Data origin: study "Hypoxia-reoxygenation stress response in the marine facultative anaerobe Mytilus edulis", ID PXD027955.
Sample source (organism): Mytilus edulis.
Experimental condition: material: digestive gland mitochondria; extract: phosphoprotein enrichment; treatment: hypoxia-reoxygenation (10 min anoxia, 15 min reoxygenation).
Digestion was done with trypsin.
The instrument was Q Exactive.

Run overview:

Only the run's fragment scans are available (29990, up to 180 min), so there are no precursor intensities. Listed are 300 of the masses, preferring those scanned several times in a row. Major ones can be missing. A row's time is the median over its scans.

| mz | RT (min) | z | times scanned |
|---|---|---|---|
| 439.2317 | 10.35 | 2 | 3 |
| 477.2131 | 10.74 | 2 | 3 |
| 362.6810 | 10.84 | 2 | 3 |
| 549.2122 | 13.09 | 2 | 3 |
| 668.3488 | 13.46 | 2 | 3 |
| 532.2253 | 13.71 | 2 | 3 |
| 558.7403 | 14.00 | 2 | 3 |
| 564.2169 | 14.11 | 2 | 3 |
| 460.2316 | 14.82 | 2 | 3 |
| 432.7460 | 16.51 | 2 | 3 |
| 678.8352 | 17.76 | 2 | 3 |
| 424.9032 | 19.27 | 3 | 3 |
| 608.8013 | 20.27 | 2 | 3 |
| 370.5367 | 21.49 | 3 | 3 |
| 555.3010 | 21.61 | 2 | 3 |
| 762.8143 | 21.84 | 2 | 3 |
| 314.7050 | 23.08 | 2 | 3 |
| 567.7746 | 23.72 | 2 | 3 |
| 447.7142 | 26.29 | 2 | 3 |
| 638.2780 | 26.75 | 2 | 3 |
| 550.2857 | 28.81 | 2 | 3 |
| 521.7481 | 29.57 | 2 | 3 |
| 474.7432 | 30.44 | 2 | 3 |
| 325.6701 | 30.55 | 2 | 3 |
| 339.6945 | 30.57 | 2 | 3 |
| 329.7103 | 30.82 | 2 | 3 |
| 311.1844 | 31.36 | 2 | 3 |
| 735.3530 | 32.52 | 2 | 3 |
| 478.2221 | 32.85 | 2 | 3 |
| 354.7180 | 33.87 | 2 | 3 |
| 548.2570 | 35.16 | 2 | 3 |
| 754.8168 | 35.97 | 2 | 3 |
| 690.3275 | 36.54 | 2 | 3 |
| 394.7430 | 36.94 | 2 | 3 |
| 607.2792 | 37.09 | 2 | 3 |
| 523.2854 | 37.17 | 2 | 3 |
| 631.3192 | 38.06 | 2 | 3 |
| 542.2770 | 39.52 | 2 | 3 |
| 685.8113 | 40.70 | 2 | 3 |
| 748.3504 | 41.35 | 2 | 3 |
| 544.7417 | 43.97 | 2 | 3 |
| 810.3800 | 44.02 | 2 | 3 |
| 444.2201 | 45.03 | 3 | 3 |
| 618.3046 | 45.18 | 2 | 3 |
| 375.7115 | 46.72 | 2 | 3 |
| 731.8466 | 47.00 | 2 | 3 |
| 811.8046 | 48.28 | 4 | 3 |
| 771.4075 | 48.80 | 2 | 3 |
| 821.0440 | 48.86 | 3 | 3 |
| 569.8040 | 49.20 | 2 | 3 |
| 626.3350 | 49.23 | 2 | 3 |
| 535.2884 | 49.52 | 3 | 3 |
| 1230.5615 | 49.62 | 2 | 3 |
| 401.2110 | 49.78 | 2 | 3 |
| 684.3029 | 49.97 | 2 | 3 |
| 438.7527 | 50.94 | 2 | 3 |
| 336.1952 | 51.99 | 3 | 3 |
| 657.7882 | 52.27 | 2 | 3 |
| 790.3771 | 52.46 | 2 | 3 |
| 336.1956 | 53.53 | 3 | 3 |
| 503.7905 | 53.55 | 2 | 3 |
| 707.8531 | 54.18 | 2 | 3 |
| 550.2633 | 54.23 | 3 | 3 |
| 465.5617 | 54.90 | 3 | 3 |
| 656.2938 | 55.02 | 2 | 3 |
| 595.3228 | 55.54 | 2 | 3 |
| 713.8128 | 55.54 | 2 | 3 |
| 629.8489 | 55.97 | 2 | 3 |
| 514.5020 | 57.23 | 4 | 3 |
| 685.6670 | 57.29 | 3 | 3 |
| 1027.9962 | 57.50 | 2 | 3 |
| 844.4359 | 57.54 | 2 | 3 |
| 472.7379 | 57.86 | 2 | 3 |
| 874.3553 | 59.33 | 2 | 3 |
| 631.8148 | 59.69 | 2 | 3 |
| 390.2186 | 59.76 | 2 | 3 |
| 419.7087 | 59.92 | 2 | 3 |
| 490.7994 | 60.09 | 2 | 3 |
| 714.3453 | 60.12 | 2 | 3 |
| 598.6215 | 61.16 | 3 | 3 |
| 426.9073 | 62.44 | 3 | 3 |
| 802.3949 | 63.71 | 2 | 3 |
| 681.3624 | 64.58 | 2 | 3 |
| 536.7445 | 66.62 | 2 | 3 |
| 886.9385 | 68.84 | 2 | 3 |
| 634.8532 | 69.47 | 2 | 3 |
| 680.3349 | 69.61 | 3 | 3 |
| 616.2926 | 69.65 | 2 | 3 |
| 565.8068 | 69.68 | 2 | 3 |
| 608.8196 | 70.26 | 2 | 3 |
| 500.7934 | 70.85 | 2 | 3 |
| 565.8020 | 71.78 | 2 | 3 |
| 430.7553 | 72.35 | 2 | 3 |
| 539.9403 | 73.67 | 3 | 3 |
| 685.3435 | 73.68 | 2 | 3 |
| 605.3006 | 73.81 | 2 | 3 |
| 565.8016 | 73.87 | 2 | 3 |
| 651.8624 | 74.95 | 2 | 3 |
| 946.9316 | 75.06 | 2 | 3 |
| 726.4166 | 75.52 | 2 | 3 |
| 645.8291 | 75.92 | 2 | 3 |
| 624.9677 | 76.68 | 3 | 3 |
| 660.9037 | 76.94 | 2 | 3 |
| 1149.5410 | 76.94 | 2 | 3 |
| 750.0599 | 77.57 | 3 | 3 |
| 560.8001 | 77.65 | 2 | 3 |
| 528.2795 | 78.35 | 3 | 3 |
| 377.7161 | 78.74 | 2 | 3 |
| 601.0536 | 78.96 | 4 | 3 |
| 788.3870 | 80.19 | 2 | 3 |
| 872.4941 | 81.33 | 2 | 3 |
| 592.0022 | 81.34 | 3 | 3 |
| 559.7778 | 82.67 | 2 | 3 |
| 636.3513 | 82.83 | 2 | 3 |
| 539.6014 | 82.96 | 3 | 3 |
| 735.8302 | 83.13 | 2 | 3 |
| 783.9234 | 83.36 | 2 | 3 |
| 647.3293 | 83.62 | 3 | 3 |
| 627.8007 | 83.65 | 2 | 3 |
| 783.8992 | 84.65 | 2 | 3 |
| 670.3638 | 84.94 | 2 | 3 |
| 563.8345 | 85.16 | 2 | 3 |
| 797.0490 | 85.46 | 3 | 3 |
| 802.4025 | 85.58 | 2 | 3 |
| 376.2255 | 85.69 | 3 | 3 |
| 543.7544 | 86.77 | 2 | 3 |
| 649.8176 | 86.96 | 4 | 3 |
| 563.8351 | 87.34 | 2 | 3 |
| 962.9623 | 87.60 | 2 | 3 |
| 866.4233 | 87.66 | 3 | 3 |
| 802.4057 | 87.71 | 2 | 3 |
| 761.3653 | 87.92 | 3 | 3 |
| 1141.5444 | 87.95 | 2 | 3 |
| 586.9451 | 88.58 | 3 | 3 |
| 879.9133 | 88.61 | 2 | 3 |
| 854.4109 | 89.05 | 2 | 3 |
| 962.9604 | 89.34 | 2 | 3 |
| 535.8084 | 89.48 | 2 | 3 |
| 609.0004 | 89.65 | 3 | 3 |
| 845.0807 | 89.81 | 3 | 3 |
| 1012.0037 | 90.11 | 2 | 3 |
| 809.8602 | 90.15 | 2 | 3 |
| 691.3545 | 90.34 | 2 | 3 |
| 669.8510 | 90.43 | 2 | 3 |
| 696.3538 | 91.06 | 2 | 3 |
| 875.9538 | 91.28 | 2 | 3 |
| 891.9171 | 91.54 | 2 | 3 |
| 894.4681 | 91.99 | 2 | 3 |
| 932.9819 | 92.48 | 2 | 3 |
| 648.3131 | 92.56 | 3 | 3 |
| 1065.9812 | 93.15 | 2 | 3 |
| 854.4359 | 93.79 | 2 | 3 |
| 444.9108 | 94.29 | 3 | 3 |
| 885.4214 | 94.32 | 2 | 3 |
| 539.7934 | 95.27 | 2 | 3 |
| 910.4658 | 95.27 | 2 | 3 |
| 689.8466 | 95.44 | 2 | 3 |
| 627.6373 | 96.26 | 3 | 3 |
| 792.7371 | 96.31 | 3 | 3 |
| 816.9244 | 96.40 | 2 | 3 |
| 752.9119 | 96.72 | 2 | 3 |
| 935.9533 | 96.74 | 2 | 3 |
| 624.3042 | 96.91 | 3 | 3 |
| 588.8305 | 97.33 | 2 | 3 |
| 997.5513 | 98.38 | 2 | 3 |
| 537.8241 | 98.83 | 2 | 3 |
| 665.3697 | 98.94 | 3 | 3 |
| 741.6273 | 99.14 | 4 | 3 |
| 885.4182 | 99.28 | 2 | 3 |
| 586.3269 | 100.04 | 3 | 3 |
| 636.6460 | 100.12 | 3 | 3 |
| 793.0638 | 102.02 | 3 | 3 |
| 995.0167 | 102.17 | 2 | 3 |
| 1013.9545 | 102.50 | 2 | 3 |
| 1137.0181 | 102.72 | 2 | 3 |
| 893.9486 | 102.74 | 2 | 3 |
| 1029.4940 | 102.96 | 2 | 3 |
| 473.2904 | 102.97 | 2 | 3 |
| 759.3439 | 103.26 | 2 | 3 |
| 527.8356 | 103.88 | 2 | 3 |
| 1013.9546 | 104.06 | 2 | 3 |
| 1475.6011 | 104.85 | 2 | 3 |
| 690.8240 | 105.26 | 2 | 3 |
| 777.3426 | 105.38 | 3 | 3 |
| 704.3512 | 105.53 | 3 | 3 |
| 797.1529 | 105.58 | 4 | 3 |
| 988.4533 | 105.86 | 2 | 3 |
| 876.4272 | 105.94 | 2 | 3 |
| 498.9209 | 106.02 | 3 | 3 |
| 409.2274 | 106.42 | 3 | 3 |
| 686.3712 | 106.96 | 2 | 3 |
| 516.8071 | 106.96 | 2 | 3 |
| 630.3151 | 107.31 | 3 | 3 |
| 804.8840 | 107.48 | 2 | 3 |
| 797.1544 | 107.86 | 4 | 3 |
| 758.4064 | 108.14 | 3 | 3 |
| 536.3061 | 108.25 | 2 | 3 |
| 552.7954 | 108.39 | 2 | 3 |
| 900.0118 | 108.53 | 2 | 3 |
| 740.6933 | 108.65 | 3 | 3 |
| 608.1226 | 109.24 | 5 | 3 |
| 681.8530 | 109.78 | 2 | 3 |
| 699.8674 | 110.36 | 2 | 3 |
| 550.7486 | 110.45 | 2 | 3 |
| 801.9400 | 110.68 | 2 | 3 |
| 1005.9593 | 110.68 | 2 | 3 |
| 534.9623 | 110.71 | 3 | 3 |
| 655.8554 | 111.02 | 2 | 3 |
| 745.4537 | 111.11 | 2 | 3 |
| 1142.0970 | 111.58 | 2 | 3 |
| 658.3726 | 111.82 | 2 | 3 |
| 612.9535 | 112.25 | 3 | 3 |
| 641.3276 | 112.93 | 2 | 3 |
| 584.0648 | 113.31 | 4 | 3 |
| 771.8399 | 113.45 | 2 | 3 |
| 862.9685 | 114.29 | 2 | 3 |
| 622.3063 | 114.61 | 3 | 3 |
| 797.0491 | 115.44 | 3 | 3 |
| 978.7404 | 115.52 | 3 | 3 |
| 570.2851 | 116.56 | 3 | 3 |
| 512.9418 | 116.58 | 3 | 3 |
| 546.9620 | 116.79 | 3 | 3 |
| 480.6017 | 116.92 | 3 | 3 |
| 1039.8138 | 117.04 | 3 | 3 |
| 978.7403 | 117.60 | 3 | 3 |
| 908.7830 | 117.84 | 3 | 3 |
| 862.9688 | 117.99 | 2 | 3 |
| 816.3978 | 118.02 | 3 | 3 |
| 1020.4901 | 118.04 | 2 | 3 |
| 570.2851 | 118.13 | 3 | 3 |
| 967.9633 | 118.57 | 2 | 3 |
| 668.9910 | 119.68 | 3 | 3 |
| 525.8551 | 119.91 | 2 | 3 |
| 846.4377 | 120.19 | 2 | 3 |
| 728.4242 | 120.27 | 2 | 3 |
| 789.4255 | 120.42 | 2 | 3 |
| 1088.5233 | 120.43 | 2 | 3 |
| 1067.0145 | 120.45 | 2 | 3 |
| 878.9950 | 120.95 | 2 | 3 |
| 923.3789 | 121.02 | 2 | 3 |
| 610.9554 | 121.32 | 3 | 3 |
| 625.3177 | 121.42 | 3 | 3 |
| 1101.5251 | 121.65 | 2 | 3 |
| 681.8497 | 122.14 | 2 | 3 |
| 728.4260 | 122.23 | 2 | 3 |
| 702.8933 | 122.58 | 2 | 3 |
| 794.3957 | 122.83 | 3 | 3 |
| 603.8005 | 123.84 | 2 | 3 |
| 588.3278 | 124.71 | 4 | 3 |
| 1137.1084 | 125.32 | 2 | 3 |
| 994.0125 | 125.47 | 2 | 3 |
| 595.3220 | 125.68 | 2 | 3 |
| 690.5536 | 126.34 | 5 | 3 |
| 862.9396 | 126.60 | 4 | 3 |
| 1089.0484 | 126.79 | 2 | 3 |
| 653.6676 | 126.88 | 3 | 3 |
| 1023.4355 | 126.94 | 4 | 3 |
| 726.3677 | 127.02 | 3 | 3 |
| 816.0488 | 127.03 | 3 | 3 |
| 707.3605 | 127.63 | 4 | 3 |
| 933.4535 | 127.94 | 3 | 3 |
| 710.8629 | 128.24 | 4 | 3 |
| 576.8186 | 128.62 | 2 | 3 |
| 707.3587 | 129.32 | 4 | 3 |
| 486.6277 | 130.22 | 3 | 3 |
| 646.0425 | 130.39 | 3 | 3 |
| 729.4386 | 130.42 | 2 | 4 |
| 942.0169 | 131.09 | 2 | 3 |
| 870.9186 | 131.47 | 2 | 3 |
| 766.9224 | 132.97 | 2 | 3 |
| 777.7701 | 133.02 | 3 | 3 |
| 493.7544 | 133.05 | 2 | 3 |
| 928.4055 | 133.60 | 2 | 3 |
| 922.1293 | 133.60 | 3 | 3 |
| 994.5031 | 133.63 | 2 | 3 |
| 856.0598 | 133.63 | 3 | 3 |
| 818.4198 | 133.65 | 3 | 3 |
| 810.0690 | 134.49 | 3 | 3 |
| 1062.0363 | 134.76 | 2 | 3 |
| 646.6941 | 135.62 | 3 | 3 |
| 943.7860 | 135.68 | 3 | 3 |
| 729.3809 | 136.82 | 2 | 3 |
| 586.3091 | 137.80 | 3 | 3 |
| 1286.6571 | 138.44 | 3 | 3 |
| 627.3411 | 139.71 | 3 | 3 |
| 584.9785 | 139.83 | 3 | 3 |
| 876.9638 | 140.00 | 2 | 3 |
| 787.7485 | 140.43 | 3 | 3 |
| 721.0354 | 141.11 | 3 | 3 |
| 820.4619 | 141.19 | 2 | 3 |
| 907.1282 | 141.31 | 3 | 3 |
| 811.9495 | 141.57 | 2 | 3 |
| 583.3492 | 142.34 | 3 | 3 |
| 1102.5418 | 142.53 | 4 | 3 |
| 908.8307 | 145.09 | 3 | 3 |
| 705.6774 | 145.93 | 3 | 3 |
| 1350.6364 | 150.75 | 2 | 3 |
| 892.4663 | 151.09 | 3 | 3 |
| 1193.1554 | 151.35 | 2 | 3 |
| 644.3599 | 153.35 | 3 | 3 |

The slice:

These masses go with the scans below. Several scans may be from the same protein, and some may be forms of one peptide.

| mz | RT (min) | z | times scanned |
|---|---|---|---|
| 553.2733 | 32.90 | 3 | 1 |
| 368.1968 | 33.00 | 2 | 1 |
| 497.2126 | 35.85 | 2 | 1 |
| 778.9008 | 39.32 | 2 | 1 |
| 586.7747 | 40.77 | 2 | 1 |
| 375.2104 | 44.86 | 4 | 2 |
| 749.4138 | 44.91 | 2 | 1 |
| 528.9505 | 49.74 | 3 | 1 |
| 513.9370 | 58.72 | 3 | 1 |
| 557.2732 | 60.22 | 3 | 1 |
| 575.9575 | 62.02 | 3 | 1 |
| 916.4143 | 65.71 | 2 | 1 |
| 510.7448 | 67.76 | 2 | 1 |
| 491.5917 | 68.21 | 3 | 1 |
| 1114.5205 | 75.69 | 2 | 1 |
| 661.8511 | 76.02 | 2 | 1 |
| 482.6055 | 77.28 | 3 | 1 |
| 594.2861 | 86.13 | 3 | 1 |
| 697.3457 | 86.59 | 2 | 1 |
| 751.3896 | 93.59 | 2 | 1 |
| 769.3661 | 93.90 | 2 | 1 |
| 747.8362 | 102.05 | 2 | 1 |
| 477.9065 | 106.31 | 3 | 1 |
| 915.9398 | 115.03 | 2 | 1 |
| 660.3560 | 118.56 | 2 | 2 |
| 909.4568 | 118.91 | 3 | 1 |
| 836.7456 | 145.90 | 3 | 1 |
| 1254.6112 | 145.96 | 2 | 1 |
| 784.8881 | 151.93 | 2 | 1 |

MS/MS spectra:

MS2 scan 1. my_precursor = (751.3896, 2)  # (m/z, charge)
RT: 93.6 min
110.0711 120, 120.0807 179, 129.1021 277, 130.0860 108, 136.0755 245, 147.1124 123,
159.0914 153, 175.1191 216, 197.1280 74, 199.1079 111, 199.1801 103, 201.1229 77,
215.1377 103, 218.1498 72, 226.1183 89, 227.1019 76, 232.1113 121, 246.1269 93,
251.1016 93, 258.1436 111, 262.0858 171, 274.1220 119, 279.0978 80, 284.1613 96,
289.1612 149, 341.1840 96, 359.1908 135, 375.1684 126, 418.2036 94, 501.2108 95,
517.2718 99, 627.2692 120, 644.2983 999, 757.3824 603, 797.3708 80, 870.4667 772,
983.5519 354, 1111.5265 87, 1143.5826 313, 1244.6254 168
Identified fragments: 175.1191 y1; 289.1612 y2; 418.2036 y3; 644.2983 y5; 757.3824 y6; 870.4667 y7; 983.5519 y8; 1143.5826 y9; 1244.6254 y10; 258.1436 b3; 359.1908 b4; 627.2692 y5-17; 341.1840 b4-18; 501.2108 b5-18; 197.1280 int IT-18; 199.1079 int PE-28; 215.1377 int IT; 227.1019 int PE; 246.1269 int C(cam)I-28; 262.0858 int TC(cam); 274.1220 int C(cam)I; 375.1684 int ITC(cam)
Putative peptide: SGITC(cam)IILPEENR, high, 99%
Source protein: Lon protease homolog, mitochondrial (MEDL_3219, A0A8S3PXH2)

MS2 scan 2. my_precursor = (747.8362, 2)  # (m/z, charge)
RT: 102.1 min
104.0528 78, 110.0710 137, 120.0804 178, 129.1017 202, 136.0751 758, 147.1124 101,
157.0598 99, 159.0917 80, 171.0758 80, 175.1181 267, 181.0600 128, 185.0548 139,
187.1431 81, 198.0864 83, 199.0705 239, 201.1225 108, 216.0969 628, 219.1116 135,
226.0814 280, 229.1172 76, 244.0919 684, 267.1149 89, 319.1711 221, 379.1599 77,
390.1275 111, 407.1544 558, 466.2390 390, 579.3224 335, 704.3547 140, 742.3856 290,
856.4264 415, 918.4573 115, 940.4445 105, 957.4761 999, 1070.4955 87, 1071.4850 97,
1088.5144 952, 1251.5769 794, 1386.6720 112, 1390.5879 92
Identified fragments: 175.1181 y1; 319.1711 y3; 466.2390 y4; 579.3224 y5; 742.3856 y6; 856.4264 y7; 957.4761 y8; 1088.5144 y9; 1251.5769 y10; 244.0919 b2; 407.1544 b3; 940.4445 y8-17; 1070.4955 y9-18; 1071.4850 y9-17; 226.0814 b2-18; 390.1275 b3-17; 216.0969 a2; 379.1599 a3; 104.0528 imm(M); 120.0804 imm(F); 136.0751 imm(Y)
Putative peptide: NEYMTNYLFGSR, high, 99%
Source protein: RP-S2 (MEDL_49016, A0A8S3TYX1)

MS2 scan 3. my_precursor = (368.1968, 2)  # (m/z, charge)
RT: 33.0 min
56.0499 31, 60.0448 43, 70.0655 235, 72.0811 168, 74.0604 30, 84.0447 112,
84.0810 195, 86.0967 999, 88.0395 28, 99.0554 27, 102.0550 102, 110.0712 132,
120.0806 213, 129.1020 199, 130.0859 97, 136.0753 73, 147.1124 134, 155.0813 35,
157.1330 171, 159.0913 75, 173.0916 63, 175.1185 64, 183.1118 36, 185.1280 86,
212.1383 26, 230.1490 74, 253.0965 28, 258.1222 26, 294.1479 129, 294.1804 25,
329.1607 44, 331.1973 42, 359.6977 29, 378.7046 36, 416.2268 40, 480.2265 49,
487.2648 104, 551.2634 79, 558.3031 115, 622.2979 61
Identified fragments: no assignments
Putative peptide: not identified

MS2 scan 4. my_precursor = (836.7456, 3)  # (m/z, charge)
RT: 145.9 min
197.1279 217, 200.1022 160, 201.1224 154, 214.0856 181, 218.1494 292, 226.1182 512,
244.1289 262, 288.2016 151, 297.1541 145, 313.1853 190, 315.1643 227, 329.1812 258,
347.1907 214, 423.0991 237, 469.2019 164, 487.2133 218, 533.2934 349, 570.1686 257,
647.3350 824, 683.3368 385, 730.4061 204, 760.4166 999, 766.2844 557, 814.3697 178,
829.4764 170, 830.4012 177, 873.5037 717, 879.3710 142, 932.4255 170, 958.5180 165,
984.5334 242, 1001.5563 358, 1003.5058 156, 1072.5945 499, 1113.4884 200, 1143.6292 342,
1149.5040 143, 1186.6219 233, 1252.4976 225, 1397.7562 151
Identified fragments: 218.1494 y2; 347.1907 y3; 533.2934 y5; 647.3350 y6; 760.4166 y7; 873.5037 y8; 1001.5563 y9; 1072.5945 y10; 1143.6292 y11; 244.1289 b3; 315.1643 b4; 487.2133 b6; 683.3368 b8; 830.4012 b9; 1252.4976 b12; 201.1224 y2-17; 329.1812 y3-18; 984.5334 y9-17; 226.1182 b3-18; 297.1541 b4-18; 469.2019 b6-18; 197.1279 int PV; 200.1022 int AQ; 313.1853 int AQL; 423.0991 int M(ox)C(cam)D; 570.1686 int FM(ox)C(cam)D; 766.2844 int PVFM(ox)C(cam)D
Putative peptide: GSVAGDPVFM(ox)C(cam)DLAAQLLNSVEAK, high, 99%
Source protein: Lon protease homolog, mitochondrial (MEDL_3219, A0A8S3PXH2)

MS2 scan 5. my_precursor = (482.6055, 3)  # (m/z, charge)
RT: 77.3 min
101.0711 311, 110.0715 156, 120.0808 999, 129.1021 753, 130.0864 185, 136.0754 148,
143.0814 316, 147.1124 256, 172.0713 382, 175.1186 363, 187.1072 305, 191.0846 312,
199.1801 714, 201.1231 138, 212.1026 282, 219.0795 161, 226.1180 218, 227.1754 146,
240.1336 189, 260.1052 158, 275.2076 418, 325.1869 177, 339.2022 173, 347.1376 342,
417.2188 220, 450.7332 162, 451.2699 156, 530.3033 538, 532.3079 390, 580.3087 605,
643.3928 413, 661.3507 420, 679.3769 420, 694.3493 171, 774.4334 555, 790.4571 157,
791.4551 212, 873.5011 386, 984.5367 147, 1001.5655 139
Identified fragments: 147.1124 y1; 275.2076 y2; 532.3079 y5; 661.3507 y6; 774.4334 y7; 873.5011 y8; 1001.5655 y9; 227.1754 b2; 129.1021 y1-18; 130.0864 y1-17; 187.1072 y3-17^2; 984.5367 y9-17; 199.1801 a2; 347.1376 int SMQ; 101.0711 imm(Q)
Putative peptide: ILSMQVLEAADKK, high, 99%
Source protein: Lon protease homolog, mitochondrial (MEDL_3219, A0A8S3PXH2)

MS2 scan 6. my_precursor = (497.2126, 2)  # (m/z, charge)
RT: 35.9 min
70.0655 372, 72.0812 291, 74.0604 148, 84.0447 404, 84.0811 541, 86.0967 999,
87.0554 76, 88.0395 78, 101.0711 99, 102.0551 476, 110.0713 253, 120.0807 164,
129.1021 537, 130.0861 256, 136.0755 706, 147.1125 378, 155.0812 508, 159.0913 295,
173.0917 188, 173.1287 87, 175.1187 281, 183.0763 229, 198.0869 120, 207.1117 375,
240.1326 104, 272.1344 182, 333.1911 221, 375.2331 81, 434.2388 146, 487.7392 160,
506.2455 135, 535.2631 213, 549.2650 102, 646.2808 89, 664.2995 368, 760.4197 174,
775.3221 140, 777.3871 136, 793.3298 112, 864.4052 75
Identified fragments: 147.1125 y1; 333.1911 y2; 434.2388 y3; 549.2650 y4; 793.3298 y6; 129.1021 y1-18; 130.0861 y1-17; 646.2808 y5-18; 775.3221 y6-18; 183.0763 b2-18; 102.0551 a1; 173.0917 a2; 74.0604 imm(T); 84.0447 imm(E-18); 84.0811 imm(K-17); 88.0395 imm(D); 159.0913 imm(W)
Putative peptide: EAEDDTWK, high, 99%
Source protein: Outer dynein arm-docking complex subunit 4 (MEDL_26911, A0A8S3RVX5)

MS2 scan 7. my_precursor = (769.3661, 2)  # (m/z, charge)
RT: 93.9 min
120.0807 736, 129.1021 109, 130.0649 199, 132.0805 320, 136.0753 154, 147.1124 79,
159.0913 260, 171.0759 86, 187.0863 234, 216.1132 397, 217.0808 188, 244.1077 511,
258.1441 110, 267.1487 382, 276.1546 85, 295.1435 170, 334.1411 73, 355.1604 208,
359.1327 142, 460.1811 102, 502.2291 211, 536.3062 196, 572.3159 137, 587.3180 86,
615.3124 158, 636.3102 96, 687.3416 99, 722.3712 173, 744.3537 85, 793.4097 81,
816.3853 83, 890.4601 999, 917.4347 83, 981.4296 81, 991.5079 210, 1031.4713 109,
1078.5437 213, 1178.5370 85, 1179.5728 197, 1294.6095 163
Identified fragments: 147.1124 y1; 276.1546 y2; 536.3062 y4; 722.3712 y6; 793.4097 y7; 890.4601 y8; 991.5079 y9; 1078.5437 y10; 1294.6095 y12; 244.1077 b2; 359.1327 b3; 460.1811 b4; 129.1021 y1-18; 258.1441 y2-18; 216.1132 a2; 217.0808 int DT; 334.1411 int GEF; 355.1604 int PAGE; 502.2291 int PAGEF; 615.3124 int PAGEFI; 120.0807 imm(F); 159.0913 imm(W)
Putative peptide: GWDTSTPAGEFIEK, high, 99%
Source protein: Oxaloacetate tautomerase FAHD1, mitochondrial (MEDL_37561, A0A8S3T1B3)

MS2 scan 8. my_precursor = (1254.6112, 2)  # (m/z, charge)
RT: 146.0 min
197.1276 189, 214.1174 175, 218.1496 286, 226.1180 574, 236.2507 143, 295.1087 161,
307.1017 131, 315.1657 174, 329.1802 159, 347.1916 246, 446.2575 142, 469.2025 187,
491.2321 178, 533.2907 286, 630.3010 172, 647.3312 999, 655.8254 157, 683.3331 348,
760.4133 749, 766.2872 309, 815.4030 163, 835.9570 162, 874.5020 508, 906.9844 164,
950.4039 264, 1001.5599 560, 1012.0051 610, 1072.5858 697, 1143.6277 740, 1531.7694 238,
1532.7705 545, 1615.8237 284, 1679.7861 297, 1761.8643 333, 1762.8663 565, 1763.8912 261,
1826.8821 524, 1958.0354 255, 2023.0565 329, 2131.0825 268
The same neutral mass as scan 4, in a different charge state and at about the same time. Shared peaks include that scan's y2, y3, y5, y6, y7, y9, y10 and y11.
Identified fragments: 218.1496 y2; 347.1916 y3; 446.2575 y4; 533.2907 y5; 647.3312 y6; 760.4133 y7; 1001.5599 y9; 1072.5858 y10; 1143.6277 y11; 1531.7694 y14; 315.1657 b4; 683.3331 b8; 329.1802 y3-18; 630.3010 y6-17; 1761.8643 y16-64; 226.1180 b3-18; 469.2025 b6-18; 197.1276 int PV; 295.1087 int FM(ox); 491.2321 int PVFM(ox); 766.2872 int PVFM(ox)C(cam)D; 1762.8663 y16-64 iso1
Putative peptide: GSVAGDPVFM(ox)C(cam)DLAAQLLNSVEAK, high, 99%
Source protein: Lon protease homolog, mitochondrial (MEDL_3219, A0A8S3PXH2)

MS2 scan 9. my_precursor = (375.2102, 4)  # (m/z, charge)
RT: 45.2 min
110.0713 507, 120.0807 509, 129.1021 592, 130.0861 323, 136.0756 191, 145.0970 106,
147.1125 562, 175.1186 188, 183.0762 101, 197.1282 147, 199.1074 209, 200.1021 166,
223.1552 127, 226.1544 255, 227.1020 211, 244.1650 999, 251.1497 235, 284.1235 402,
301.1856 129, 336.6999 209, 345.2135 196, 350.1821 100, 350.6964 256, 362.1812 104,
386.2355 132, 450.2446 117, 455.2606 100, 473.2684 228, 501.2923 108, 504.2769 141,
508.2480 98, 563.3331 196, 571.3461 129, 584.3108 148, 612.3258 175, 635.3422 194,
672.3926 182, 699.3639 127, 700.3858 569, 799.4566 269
Identified fragments: 147.1125 y1; 244.1650 y2; 345.2135 y3; 473.2684 y5; 699.3639 y7; 350.1821 y7^2; 200.1021 b2; 450.2446 b4; 563.3331 b5; 700.3858 b6; 350.6964 b6^2; 799.4566 b7; 129.1021 y1-18; 130.0861 y1-17; 226.1544 y2-18; 455.2606 y5-18; 183.0762 b2-17; 504.2769 b9-18^2; 672.3926 a6; 197.1282 int VP; 199.1074 int TP; 223.1552 int LH-28; 227.1020 int PE; 251.1497 int LH; 284.1235 int PEG; 501.2923 int LHLH; 110.0713 imm(H)
Putative peptide: AQLHLHVPEGATPK, high, 99%
Source protein: Lon protease homolog, mitochondrial (MEDL_3219, A0A8S3PXH2)

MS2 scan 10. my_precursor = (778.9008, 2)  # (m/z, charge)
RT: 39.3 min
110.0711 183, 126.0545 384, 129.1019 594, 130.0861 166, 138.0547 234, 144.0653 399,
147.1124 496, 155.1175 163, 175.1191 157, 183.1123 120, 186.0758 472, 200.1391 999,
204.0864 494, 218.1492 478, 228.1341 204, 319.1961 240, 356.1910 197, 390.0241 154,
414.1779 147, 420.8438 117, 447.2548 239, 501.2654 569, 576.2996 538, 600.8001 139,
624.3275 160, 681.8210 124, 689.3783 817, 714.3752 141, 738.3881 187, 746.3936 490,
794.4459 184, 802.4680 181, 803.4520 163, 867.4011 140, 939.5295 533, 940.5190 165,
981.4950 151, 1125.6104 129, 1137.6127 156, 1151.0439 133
Identified fragments: 147.1124 y1; 218.1492 y2; 319.1961 y3; 447.2548 y4; 576.2996 y5; 689.3783 y6; 802.4680 y7; 939.5295 y8; 600.8001 y10^2; 228.1341 b2; 356.1910 b3; 867.4011 b7; 129.1019 y1-18; 130.0861 y1-17; 200.1391 a2; 746.3936 precursor-64^2; 110.0711 imm(H)
Putative peptide: NLQNM(ox)HLIEQTAK picked at isotope +1, high, 99%
Source protein: RP-S2 (MEDL_49016, A0A8S3TYX1)

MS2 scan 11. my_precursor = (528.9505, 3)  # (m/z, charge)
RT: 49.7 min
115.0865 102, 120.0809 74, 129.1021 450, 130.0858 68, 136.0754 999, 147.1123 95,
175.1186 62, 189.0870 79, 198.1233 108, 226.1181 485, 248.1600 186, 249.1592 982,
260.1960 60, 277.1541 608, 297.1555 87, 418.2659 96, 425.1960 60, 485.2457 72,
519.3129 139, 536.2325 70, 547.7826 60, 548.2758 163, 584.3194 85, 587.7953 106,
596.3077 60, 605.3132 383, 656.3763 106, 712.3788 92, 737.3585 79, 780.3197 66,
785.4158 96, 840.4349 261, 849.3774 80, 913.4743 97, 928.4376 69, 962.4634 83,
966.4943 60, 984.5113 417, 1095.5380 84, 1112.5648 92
Identified fragments: 147.1123 y1; 248.1600 y2; 418.2659 y4; 519.3129 y5; 656.3763 y6; 785.4158 y7; 913.4743 y8; 984.5113 y9; 1112.5648 y10; 605.3132 y11^2; 277.1541 b2; 129.1021 y1-18; 130.0858 y1-17; 966.4943 y9-18; 1095.5380 y10-17; 547.7826 y10-18^2; 548.2758 y10-17^2; 596.3077 y11-18^2; 249.1592 a2; 198.1233 int PQ-28; 226.1181 int PQ; 297.1555 int PQA; 136.0754 imm(Y)
Putative peptide: YLVPQAQEHTGITK, high, 99%
Source protein: Lon protease homolog, mitochondrial (MEDL_3219, A0A8S3PXH2)

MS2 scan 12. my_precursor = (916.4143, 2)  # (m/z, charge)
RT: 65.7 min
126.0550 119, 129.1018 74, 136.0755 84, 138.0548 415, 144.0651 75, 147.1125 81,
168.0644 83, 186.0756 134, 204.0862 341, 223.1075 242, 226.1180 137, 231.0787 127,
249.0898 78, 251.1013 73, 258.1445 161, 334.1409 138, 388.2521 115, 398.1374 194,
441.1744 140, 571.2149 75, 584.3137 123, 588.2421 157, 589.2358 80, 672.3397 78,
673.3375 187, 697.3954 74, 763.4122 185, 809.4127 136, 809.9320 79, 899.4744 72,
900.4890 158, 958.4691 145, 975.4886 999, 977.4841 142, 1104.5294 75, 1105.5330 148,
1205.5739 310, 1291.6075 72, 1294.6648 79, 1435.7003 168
Identified fragments: 147.1125 y1; 388.2521 y3; 763.4122 y6; 975.4886 y8; 1104.5294 y9; 1205.5739 y10; 251.1013 b2; 398.1374 b3; 129.1018 y1-18; 258.1445 y2-17; 958.4691 y8-17; 334.1409 b3-64; 223.1075 a2; 231.0787 int M(ox)T-18; 249.0898 int M(ox)T; 441.1744 int PDNN; 588.2421 int PDNNF; 136.0755 imm(Y)
Putative peptide: SYM(ox)TQTEPDNNFLQK, high, 99%
Source protein: Lon protease homolog, mitochondrial (MEDL_3219, A0A8S3PXH2)

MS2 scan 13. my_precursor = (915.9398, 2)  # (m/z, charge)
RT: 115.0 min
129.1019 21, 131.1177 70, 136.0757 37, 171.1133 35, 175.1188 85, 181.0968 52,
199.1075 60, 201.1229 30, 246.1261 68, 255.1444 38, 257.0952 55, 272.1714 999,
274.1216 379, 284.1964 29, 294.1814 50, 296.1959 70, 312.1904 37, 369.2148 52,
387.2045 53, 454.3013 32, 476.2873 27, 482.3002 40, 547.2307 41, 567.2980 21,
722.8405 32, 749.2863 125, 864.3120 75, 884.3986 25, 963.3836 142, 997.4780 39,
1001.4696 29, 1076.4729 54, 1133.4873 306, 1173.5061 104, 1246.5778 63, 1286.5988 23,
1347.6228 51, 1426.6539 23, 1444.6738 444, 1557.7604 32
Identified fragments: 175.1188 y1; 272.1714 y2; 547.2307 y4; 749.2863 y6; 864.3120 y7; 963.3836 y8; 1076.4729 y9; 1133.4873 y10; 1246.5778 y11; 1347.6228 y12; 722.8405 y13^2; 1557.7604 y14; 274.1216 b2; 387.2045 b3; 1444.6738 b13; 255.1444 y2-17; 567.2980 b5-18; 1426.6539 b13-18; 246.1261 a2; 171.1133 int IG; 181.0968 int PT-18; 199.1075 int PT; 284.1964 int IGI; 294.1814 int IPT-18; 312.1904 int IPT; 369.2148 int PTIG; 482.3002 int PTIGI
Putative peptide: LC(cam)IPTIGIVDSDC(cam)DPR, high, 99%
Source protein: RP-S2 (MEDL_49016, A0A8S3TYX1)

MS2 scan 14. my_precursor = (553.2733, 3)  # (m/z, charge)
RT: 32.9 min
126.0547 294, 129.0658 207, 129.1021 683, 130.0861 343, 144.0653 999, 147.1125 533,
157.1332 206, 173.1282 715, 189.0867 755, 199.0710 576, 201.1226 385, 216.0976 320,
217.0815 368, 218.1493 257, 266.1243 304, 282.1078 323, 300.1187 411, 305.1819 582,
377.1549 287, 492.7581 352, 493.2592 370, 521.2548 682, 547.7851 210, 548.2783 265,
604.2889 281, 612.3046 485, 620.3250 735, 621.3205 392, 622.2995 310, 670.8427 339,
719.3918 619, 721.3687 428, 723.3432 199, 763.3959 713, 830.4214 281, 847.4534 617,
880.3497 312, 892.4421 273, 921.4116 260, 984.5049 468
Identified fragments: 147.1125 y1; 218.1493 y2; 305.1819 y3; 521.2548 y5; 620.3250 y6; 719.3918 y7; 847.4534 y8; 984.5049 y9; 492.7581 y9^2; 670.8427 y12^2; 721.3687 y13^2; 217.0815 b2; 129.1021 y1-18; 130.0861 y1-17; 201.1226 y2-17; 830.4214 y8-17; 547.7851 y10-18^2; 548.2783 y10-17^2; 612.3046 y11-18^2; 199.0710 b2-18; 300.1187 b3-18; 921.4116 b8-18; 604.2889 b11-17^2; 189.0867 a2; 266.1243 int QH; 493.2592 y9^2 iso1
Putative peptide: DTTVEQHQVVSESAK, high, 99%
Source protein: RP-S2 (MEDL_49016, A0A8S3TYX1)

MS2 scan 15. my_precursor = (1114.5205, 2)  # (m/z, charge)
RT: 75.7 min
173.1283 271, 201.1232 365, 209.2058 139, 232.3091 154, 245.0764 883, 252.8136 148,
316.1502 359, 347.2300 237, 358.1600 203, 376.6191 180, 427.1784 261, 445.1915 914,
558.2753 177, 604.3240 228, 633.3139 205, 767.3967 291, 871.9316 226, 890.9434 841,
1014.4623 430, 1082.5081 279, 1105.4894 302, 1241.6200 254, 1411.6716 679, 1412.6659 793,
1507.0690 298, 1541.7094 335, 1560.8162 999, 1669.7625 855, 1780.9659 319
Identified fragments: 347.2300 y3; 604.3240 y5; 767.3967 y6; 1411.6716 y12; 1669.7625 y14; 201.1232 b2; 316.1502 b3; 445.1915 b4; 558.2753 b5; 427.1784 b4-18; 173.1283 a2; 1105.4894 precursor-17^2; 245.0764 int DE; 358.1600 int LDE; 1412.6659 y12 iso1
Putative peptide: SLDEIEEDQSEGKYEQSLK picked at isotope +1, fairly high, 90%
Source protein: Outer dynein arm-docking complex subunit 4 (MEDL_26911, A0A8S3RVX5)

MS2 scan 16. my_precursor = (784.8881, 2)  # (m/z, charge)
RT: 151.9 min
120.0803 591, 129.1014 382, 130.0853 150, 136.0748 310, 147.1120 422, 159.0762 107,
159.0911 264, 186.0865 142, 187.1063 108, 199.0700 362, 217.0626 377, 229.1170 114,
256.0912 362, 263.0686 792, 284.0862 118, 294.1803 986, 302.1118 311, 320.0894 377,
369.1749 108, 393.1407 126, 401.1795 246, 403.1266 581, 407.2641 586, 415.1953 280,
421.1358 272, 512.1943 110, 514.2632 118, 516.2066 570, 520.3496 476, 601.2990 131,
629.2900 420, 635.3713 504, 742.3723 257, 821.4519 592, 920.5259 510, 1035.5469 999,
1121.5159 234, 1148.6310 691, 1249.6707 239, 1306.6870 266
Identified fragments: 147.1120 y1; 294.1803 y2; 407.2641 y3; 520.3496 y4; 635.3713 y5; 821.4519 y6; 920.5259 y7; 1035.5469 y8; 1148.6310 y9; 1249.6707 y10; 1306.6870 y11; 263.0686 b2; 320.0894 b3; 421.1358 b4; 129.1014 y1-18; 130.0853 y1-17; 199.0700 b2-64; 256.0912 b3-64; 403.1266 b4-18; 516.2066 b5-18; 393.1407 a4; 159.0762 int GT; 229.1170 int LD; 302.1118 int WD; 401.1795 int DVW; 415.1953 int WDI; 514.2632 int LDVW; 120.0803 imm(F); 159.0911 imm(W)
Putative peptide: M(ox)DGTLDVWDIIFK, high, 99%
Source protein: DNAI2 (MEDL_60548, A0A8S3V3F2)

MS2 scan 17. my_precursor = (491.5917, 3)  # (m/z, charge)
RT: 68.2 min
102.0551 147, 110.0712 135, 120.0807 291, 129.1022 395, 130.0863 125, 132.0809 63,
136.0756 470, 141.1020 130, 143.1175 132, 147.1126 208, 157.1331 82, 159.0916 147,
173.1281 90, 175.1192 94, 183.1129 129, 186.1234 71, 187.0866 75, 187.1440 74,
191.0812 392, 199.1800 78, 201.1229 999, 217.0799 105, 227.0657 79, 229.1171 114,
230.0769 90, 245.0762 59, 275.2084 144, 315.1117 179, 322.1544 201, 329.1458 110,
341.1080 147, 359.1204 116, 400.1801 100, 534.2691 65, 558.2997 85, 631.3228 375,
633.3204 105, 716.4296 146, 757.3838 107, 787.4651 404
Identified fragments: 147.1126 y1; 275.2084 y2; 716.4296 y6; 787.4651 y7; 558.2997 y10^2; 229.1171 b2; 129.1022 y1-18; 130.0863 y1-17; 201.1229 a2; 329.1458 int DNV; 341.1080 int EDN-18; 359.1204 int EDN; 400.1801 int DNVA; 102.0551 imm(E)
Putative peptide: DLEDNVAEQAIKK, high, 99%
Source protein: Outer dynein arm-docking complex subunit 4 (MEDL_26911, A0A8S3RVX5)

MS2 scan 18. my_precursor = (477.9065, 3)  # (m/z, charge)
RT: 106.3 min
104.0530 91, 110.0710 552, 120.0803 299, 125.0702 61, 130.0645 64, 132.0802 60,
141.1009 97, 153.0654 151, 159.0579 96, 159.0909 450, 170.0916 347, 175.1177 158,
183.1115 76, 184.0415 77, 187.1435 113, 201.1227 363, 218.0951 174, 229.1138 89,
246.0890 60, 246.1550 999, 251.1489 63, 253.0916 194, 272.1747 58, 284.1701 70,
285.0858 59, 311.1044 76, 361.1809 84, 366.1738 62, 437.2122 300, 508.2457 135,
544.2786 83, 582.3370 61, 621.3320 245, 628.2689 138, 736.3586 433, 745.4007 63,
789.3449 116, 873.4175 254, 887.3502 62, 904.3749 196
Identified fragments: 175.1177 y1; 246.1550 y2; 361.1809 y3; 508.2457 y4; 621.3320 y5; 736.3586 y6; 873.4175 y7; 437.2122 y7^2; 544.2786 y9^2; 246.0890 b2; 218.0951 a2; 183.1115 int VT-18; 201.1227 int VT; 251.1489 int LH; 253.0916 int HD; 366.1738 int LHD; 104.0530 imm(M); 110.0710 imm(H); 120.0803 imm(F)
Putative peptide: NMVTLHDLFDAR, high, 99%
Source protein: RP-S2 (MEDL_49016, A0A8S3TYX1)

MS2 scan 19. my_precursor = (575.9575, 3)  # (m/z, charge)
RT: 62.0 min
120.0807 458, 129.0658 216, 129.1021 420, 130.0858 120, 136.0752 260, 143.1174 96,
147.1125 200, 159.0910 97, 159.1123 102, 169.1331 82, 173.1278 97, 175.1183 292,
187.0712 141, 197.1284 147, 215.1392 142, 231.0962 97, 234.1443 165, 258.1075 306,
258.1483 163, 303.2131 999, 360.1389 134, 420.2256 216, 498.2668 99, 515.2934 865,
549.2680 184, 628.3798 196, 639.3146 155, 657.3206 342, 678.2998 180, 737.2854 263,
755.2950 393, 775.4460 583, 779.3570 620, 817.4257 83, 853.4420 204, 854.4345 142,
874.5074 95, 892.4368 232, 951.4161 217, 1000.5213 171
Identified fragments: 175.1183 y1; 303.2131 y2; 515.2934 y4; 258.1483 y4^2; 628.3798 y5; 775.4460 y6; 874.5074 y7; 755.2950 b7; 951.4161 b9; 498.2668 y4-17; 657.3206 b7-98; 737.2854 b7-18; 853.4420 b9-98; 1000.5213 b10-98; 169.1331 int PV-28; 197.1284 int PV; 120.0807 imm(F)
Putative peptide: KIS(ph)SGDSPVFIPDKR, low, 40% or KISS(ph)GDSPVFIPDKR, very low, 30% or KISSGDS(ph)PVFIPDKR, very low, 25%
The peaks do not settle the modification site.
Source protein: UBR4 (MEDL_22817, A0A8S3RQ56)

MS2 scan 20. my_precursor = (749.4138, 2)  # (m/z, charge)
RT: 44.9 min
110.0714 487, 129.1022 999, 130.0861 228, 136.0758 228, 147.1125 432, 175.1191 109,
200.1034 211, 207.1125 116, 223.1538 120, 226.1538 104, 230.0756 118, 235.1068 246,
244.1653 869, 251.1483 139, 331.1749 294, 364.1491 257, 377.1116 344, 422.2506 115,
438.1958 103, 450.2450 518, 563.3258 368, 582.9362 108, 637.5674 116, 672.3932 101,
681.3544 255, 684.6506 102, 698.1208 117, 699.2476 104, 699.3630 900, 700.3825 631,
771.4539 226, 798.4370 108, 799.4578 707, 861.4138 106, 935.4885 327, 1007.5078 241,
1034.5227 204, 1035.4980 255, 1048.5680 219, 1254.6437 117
Same neutral mass as scan 9, at another charge and at about the same time. Recurring here: scan 9's b2, b4, b5, b6, b7, y1, y2 and y7.
Identified fragments: 147.1125 y1; 244.1653 y2; 699.3630 y7; 798.4370 y8; 935.4885 y9; 1048.5680 y10; 200.1034 b2; 450.2450 b4; 563.3258 b5; 700.3825 b6; 799.4578 b7; 1254.6437 b12; 129.1022 y1-18; 130.0861 y1-17; 226.1538 y2-18; 681.3544 y7-18; 422.2506 a4; 672.3932 a6; 771.4539 a7; 223.1538 int LH-28; 251.1483 int LH; 110.0714 imm(H)
Putative peptide: AQLHLHVPEGATPK, high, 99%
Source protein: Lon protease homolog, mitochondrial (MEDL_3219, A0A8S3PXH2)

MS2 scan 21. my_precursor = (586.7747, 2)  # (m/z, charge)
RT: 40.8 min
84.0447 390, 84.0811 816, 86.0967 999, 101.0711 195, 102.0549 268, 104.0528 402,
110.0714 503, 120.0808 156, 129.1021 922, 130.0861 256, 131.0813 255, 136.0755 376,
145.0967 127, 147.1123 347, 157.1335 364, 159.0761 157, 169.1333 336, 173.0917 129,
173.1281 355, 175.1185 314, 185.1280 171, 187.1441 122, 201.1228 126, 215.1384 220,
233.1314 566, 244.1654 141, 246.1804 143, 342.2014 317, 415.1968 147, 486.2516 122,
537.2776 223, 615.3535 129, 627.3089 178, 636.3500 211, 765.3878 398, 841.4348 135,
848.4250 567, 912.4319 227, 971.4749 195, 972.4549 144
Identified fragments: 175.1185 y1; 537.2776 y4; 636.3500 y5; 765.3878 y6; 912.4319 y7; 848.4250 y7-64; 233.1314 a2; 84.0447 imm(E-18); 86.0967 imm(L/I); 101.0711 imm(Q); 102.0549 imm(E); 104.0528 imm(M); 136.0755 imm(Y)
Putative peptide: M(ox)IM(ox)EVQAYR, high, 99%
Source protein: Lon protease homolog, mitochondrial (MEDL_3219, A0A8S3PXH2)

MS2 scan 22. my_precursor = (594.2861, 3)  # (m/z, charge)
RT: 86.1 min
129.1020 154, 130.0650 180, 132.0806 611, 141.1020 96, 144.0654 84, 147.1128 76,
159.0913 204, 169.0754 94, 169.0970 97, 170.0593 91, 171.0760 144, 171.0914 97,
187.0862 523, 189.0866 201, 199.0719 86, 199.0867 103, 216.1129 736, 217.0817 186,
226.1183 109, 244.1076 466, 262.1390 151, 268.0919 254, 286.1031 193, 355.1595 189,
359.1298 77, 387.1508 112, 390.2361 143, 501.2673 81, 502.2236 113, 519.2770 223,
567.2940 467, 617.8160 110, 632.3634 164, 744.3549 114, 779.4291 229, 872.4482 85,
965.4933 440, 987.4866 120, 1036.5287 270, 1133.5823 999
Compared with scan 7, the neutral mass is about 243.12 Da heavier. Shared peaks include scan 7's b2 and y1. Moved by the same mass: scan 7's y2 to 519.2770 (y4 here), y4 to 779.4291 (y6 here), y6 to 965.4933 (y8 here), y7 to 1036.5287 (y9 here), y8 to 1133.5823 (y10 here).
Identified fragments: 147.1128 y1; 262.1390 y2; 390.2361 y3; 519.2770 y4; 632.3634 y5; 779.4291 y6; 965.4933 y8; 1036.5287 y9; 1133.5823 y10; 567.2940 y10^2; 617.8160 y11^2; 244.1076 b2; 129.1020 y1-18; 501.2673 y4-18; 216.1129 a2; 141.1020 int PA-28; 169.0970 int PA; 171.0760 int TS-18; 189.0866 int TS; 199.0719 int DT-18; 217.0817 int DT; 226.1183 int PAG; 355.1595 int PAGE; 159.0913 imm(W)
Putative peptide: GWDTSTPAGEFIEKDK, high, 99%
Source protein: Oxaloacetate tautomerase FAHD1, mitochondrial (MEDL_37561, A0A8S3T1B3)

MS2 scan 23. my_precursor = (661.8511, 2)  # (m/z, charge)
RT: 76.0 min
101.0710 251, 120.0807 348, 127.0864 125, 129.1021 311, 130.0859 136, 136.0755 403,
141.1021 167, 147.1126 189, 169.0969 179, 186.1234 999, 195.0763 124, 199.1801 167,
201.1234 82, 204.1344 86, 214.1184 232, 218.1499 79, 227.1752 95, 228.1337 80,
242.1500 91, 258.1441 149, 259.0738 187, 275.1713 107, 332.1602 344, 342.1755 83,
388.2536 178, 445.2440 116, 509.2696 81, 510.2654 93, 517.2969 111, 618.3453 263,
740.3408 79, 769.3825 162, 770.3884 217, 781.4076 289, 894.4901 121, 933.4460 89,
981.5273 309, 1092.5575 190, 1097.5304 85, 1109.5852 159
Identified fragments: 147.1126 y1; 275.1713 y2; 388.2536 y3; 517.2969 y4; 618.3453 y5; 781.4076 y6; 894.4901 y7; 981.5273 y8; 1109.5852 y9; 214.1184 b2; 342.1755 b3; 129.1021 y1-18; 130.0859 y1-17; 258.1441 y2-17; 1092.5575 y9-17; 186.1234 a2; 201.1234 int SL; 228.1337 int VQ; 242.1500 int LQ; 101.0710 imm(Q); 136.0755 imm(Y)
Putative peptide: NVQSLYTELQK, high, 99%
Source protein: ASZ1 (MEDL_65302, A0A8S3VJH8)

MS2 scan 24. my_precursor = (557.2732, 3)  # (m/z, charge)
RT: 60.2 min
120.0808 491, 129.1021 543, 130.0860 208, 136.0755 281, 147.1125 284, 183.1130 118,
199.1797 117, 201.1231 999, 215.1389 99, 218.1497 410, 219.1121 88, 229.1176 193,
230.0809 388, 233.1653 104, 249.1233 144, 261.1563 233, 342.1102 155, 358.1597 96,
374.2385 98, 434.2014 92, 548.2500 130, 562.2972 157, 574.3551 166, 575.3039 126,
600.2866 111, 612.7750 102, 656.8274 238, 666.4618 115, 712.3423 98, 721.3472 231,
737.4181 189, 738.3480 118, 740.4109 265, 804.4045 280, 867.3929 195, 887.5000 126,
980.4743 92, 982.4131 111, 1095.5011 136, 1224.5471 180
Identified fragments: 147.1125 y1; 218.1497 y2; 575.3039 y5; 600.2866 y10^2; 656.8274 y11^2; 721.3472 y12^2; 229.1176 b2; 358.1597 b3; 980.4743 b8; 1095.5011 b9; 548.2500 b9^2; 129.1021 y1-18; 130.0860 y1-17; 712.3423 y12-18^2; 201.1231 a2
Putative peptide: DLELSREHDLEDAK, high, 99%
Source protein: Outer dynein arm-docking complex subunit 4 (MEDL_26911, A0A8S3RVX5)

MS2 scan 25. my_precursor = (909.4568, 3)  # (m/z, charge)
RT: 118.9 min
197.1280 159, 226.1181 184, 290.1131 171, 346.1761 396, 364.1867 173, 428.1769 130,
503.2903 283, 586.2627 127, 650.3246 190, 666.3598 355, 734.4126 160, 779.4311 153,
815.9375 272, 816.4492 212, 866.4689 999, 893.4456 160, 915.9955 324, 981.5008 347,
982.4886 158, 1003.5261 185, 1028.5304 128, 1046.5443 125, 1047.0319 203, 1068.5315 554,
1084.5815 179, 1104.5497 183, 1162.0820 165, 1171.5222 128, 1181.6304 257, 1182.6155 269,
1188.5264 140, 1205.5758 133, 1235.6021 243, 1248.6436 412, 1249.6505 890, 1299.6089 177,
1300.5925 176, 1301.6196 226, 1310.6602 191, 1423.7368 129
Identified fragments: 503.2903 y4; 666.3598 y5; 779.4311 y6; 866.4689 y7; 981.5008 y8; 1068.5315 y9; 1181.6304 y10; 1310.6602 y11; 1423.7368 y12; 1104.5497 y20^2; 1188.5264 b12; 1301.6196 b13; 586.2627 b6-18; 346.1761 int SLY-18; 364.1867 int SLY
Putative peptide: LVSC(cam)GSHSGTTTLLELSDSLYSLQR picked at isotope +2, fairly high, 90%
Source protein: DNAI2 (MEDL_60548, A0A8S3V3F2)

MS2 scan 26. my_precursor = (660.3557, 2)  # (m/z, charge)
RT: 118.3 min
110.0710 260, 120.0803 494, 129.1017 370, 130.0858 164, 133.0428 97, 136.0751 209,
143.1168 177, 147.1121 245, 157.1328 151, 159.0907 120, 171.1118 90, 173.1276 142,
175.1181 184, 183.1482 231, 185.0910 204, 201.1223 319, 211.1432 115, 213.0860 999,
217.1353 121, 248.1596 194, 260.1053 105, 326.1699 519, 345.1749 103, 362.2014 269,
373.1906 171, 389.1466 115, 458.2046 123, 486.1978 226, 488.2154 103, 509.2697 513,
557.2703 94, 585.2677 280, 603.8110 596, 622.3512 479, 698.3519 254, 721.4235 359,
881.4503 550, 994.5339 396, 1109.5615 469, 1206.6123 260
Identified fragments: 147.1121 y1; 248.1596 y2; 362.2014 y3; 509.2697 y4; 622.3512 y5; 721.4235 y6; 881.4503 y7; 994.5339 y8; 1109.5615 y9; 1206.6123 y10; 603.8110 y10^2; 211.1432 b2; 326.1699 b3; 698.3519 b6; 129.1017 y1-18; 130.0858 y1-17; 345.1749 y3-17; 183.1482 a2; 185.0910 int PD-28; 213.0860 int PD; 260.1053 int C(cam)V; 373.1906 int LC(cam)V; 389.1466 int DLC(cam); 486.1978 int PDLC(cam); 488.2154 int DLC(cam)V; 585.2677 int PDLC(cam)V; 120.0803 imm(F); 133.0428 imm(C(cam))
Putative peptide: IPDLC(cam)VIFNTK, high, 99%
Source protein: RP-S2 (MEDL_49016, A0A8S3TYX1)

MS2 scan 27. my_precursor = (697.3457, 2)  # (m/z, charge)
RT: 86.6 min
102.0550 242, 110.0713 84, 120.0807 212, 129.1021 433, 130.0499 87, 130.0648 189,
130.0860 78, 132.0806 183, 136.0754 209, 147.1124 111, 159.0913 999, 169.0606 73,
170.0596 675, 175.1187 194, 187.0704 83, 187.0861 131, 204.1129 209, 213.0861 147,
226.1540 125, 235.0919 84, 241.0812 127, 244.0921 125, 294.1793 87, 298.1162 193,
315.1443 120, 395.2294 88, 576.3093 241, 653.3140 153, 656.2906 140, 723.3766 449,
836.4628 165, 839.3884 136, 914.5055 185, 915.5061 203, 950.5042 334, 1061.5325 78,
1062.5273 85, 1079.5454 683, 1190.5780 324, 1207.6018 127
Identified fragments: 175.1187 y1; 576.3093 y5; 723.3766 y6; 836.4628 y7; 950.5042 y8; 1079.5454 y9; 1207.6018 y10; 315.1443 b2; 1061.5325 y9-18; 1062.5273 y9-17; 1190.5780 y10-17; 298.1162 b2-17; 244.0921 int EN; 102.0550 imm(E); 120.0807 imm(F); 159.0913 imm(W)
Putative peptide: WQENLFTNSVR, high, 99%
Source protein: RP-S2 (MEDL_49016, A0A8S3TYX1)

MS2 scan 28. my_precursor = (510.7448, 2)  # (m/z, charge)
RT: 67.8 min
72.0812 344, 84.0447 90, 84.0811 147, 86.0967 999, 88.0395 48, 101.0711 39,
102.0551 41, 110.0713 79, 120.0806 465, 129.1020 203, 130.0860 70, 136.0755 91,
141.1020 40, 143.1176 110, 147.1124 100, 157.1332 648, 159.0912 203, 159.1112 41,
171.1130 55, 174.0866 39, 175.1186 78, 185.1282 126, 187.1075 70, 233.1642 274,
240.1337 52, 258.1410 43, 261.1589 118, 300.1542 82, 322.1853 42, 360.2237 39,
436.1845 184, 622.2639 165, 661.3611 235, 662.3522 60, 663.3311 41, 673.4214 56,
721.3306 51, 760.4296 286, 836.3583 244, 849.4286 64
Identified fragments: 147.1124 y1; 436.1845 y3; 622.2639 y4; 721.3306 y5; 836.3583 y6; 185.1282 b2; 300.1542 b3; 129.1020 y1-18; 130.0860 y1-17; 258.1410 y2-18; 157.1332 a2; 72.0812 imm(V); 84.0447 imm(E-18); 84.0811 imm(K-17); 86.0967 imm(L/I); 88.0395 imm(D); 102.0551 imm(E); 159.0912 imm(W)
Putative peptide: AIDVWC(cam)EK, high, 99%
Source protein: Outer dynein arm-docking complex subunit 4 (MEDL_26911, A0A8S3RVX5)

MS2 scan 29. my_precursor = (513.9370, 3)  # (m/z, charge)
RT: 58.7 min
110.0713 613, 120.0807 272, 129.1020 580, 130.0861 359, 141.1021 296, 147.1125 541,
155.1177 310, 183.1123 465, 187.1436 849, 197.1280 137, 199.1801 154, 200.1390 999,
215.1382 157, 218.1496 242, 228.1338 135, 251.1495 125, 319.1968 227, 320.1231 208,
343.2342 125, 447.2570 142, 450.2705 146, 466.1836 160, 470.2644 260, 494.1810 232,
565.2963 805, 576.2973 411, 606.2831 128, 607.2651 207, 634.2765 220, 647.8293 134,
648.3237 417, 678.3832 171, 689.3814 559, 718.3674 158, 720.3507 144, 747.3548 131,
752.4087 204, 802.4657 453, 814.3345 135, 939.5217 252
Identified fragments: 147.1125 y1; 218.1496 y2; 319.1968 y3; 447.2570 y4; 576.2973 y5; 689.3814 y6; 802.4657 y7; 939.5217 y8; 470.2644 y8^2; 228.1338 b2; 129.1020 y1-18; 130.0861 y1-17; 647.8293 y11-18^2; 648.3237 y11-17^2; 200.1390 a2; 251.1495 int HL; 110.0713 imm(H)
Putative peptide: NLQNMHLIEQTAK, high, 99%
Source protein: RP-S2 (MEDL_49016, A0A8S3TYX1)

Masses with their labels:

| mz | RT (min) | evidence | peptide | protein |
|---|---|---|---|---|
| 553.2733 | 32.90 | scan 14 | DTTVEQHQVVSESAK | RP-S2 (A0A8S3TYX1) |
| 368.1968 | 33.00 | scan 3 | unassigned | - |
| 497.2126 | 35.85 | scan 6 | EAEDDTWK | Outer dynein arm-docking complex subunit 4 (A0A8S3RVX5) |
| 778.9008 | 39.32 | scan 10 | NLQNM(ox)HLIEQTAK picked at isotope +1 | RP-S2 (A0A8S3TYX1) |
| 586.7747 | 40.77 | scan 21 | M(ox)IM(ox)EVQAYR | Lon protease homolog, mitochondrial (A0A8S3PXH2) |
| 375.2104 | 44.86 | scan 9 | AQLHLHVPEGATPK | Lon protease homolog, mitochondrial (A0A8S3PXH2) |
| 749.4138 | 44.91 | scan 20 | AQLHLHVPEGATPK | Lon protease homolog, mitochondrial (A0A8S3PXH2) |
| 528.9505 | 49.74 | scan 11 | YLVPQAQEHTGITK | Lon protease homolog, mitochondrial (A0A8S3PXH2) |
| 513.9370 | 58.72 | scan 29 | NLQNMHLIEQTAK | RP-S2 (A0A8S3TYX1) |
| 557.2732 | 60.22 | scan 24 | DLELSREHDLEDAK | Outer dynein arm-docking complex subunit 4 (A0A8S3RVX5) |
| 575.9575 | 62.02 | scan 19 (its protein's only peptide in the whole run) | KIS(ph)SGDSPVFIPDKR (site uncertain) | UBR4 (A0A8S3RQ56) (rests on one peptide) |
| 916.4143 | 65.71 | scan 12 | SYM(ox)TQTEPDNNFLQK | Lon protease homolog, mitochondrial (A0A8S3PXH2) |
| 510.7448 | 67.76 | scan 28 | AIDVWC(cam)EK | Outer dynein arm-docking complex subunit 4 (A0A8S3RVX5) |
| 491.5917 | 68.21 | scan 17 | DLEDNVAEQAIKK | Outer dynein arm-docking complex subunit 4 (A0A8S3RVX5) |
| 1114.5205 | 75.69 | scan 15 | SLDEIEEDQSEGKYEQSLK picked at isotope +1 | Outer dynein arm-docking complex subunit 4 (A0A8S3RVX5) |
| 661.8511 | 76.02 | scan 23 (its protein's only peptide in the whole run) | NVQSLYTELQK | ASZ1 (A0A8S3VJH8) (rests on one peptide) |
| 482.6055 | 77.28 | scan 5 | ILSMQVLEAADKK | Lon protease homolog, mitochondrial (A0A8S3PXH2) |
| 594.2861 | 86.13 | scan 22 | GWDTSTPAGEFIEKDK | Oxaloacetate tautomerase FAHD1, mitochondrial (A0A8S3T1B3) |
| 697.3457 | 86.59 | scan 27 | WQENLFTNSVR | RP-S2 (A0A8S3TYX1) |
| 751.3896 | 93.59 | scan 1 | SGITC(cam)IILPEENR | Lon protease homolog, mitochondrial (A0A8S3PXH2) |
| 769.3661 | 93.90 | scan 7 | GWDTSTPAGEFIEK | Oxaloacetate tautomerase FAHD1, mitochondrial (A0A8S3T1B3) |
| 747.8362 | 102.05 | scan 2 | NEYMTNYLFGSR | RP-S2 (A0A8S3TYX1) |
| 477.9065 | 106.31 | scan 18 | NMVTLHDLFDAR | RP-S2 (A0A8S3TYX1) |
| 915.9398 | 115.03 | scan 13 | LC(cam)IPTIGIVDSDC(cam)DPR | RP-S2 (A0A8S3TYX1) |
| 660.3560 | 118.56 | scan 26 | IPDLC(cam)VIFNTK | RP-S2 (A0A8S3TYX1) |
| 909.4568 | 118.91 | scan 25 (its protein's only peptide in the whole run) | LVSC(cam)GSHSGTTTLLELSDSLYSLQR picked at isotope +2 | DNAI2 (A0A8S3V3F2) (rests on one peptide) |
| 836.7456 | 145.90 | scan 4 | GSVAGDPVFM(ox)C(cam)DLAAQLLNSVEAK | Lon protease homolog, mitochondrial (A0A8S3PXH2) |
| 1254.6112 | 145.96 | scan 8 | GSVAGDPVFM(ox)C(cam)DLAAQLLNSVEAK | Lon protease homolog, mitochondrial (A0A8S3PXH2) |
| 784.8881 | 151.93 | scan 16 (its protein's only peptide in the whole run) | M(ox)DGTLDVWDIIFK | DNAI2 (A0A8S3V3F2) (rests on one peptide) |

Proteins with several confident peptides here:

- Scans 1, 4, 5, 8, 9, 11, 12, 20 and 21: 7 peptides of Lon protease homolog, mitochondrial (MEDL_3219, A0A8S3PXH2). These scans cover residues 237-258, 419-442, 766-779, 914-942 and 996-1008 of its 1042 residues.
- Scans 2, 10, 13, 14, 18, 26, 27 and 29: 7 peptides of RP-S2 (MEDL_49016, A0A8S3TYX1). These scans cover residues 89-100, 111-122, 160-172, 183-193 and 201-242 of its 251 residues.
- Scans 6, 15, 17, 24 and 28: 5 peptides of Outer dynein arm-docking complex subunit 4 (MEDL_26911, A0A8S3RVX5). These scans cover residues 322-340, 391-404, 424-431, 474-481 and 514-526 of its 798 residues.
- Scans 7 and 22: 2 peptides of Oxaloacetate tautomerase FAHD1, mitochondrial (MEDL_37561, A0A8S3T1B3). These scans cover residues 120-135 of its 218 residues.
- Scans 16 and 25: 2 peptides of DNAI2 (MEDL_60548, A0A8S3V3F2). These scans cover residues 406-418 and 444-468 of its 641 residues.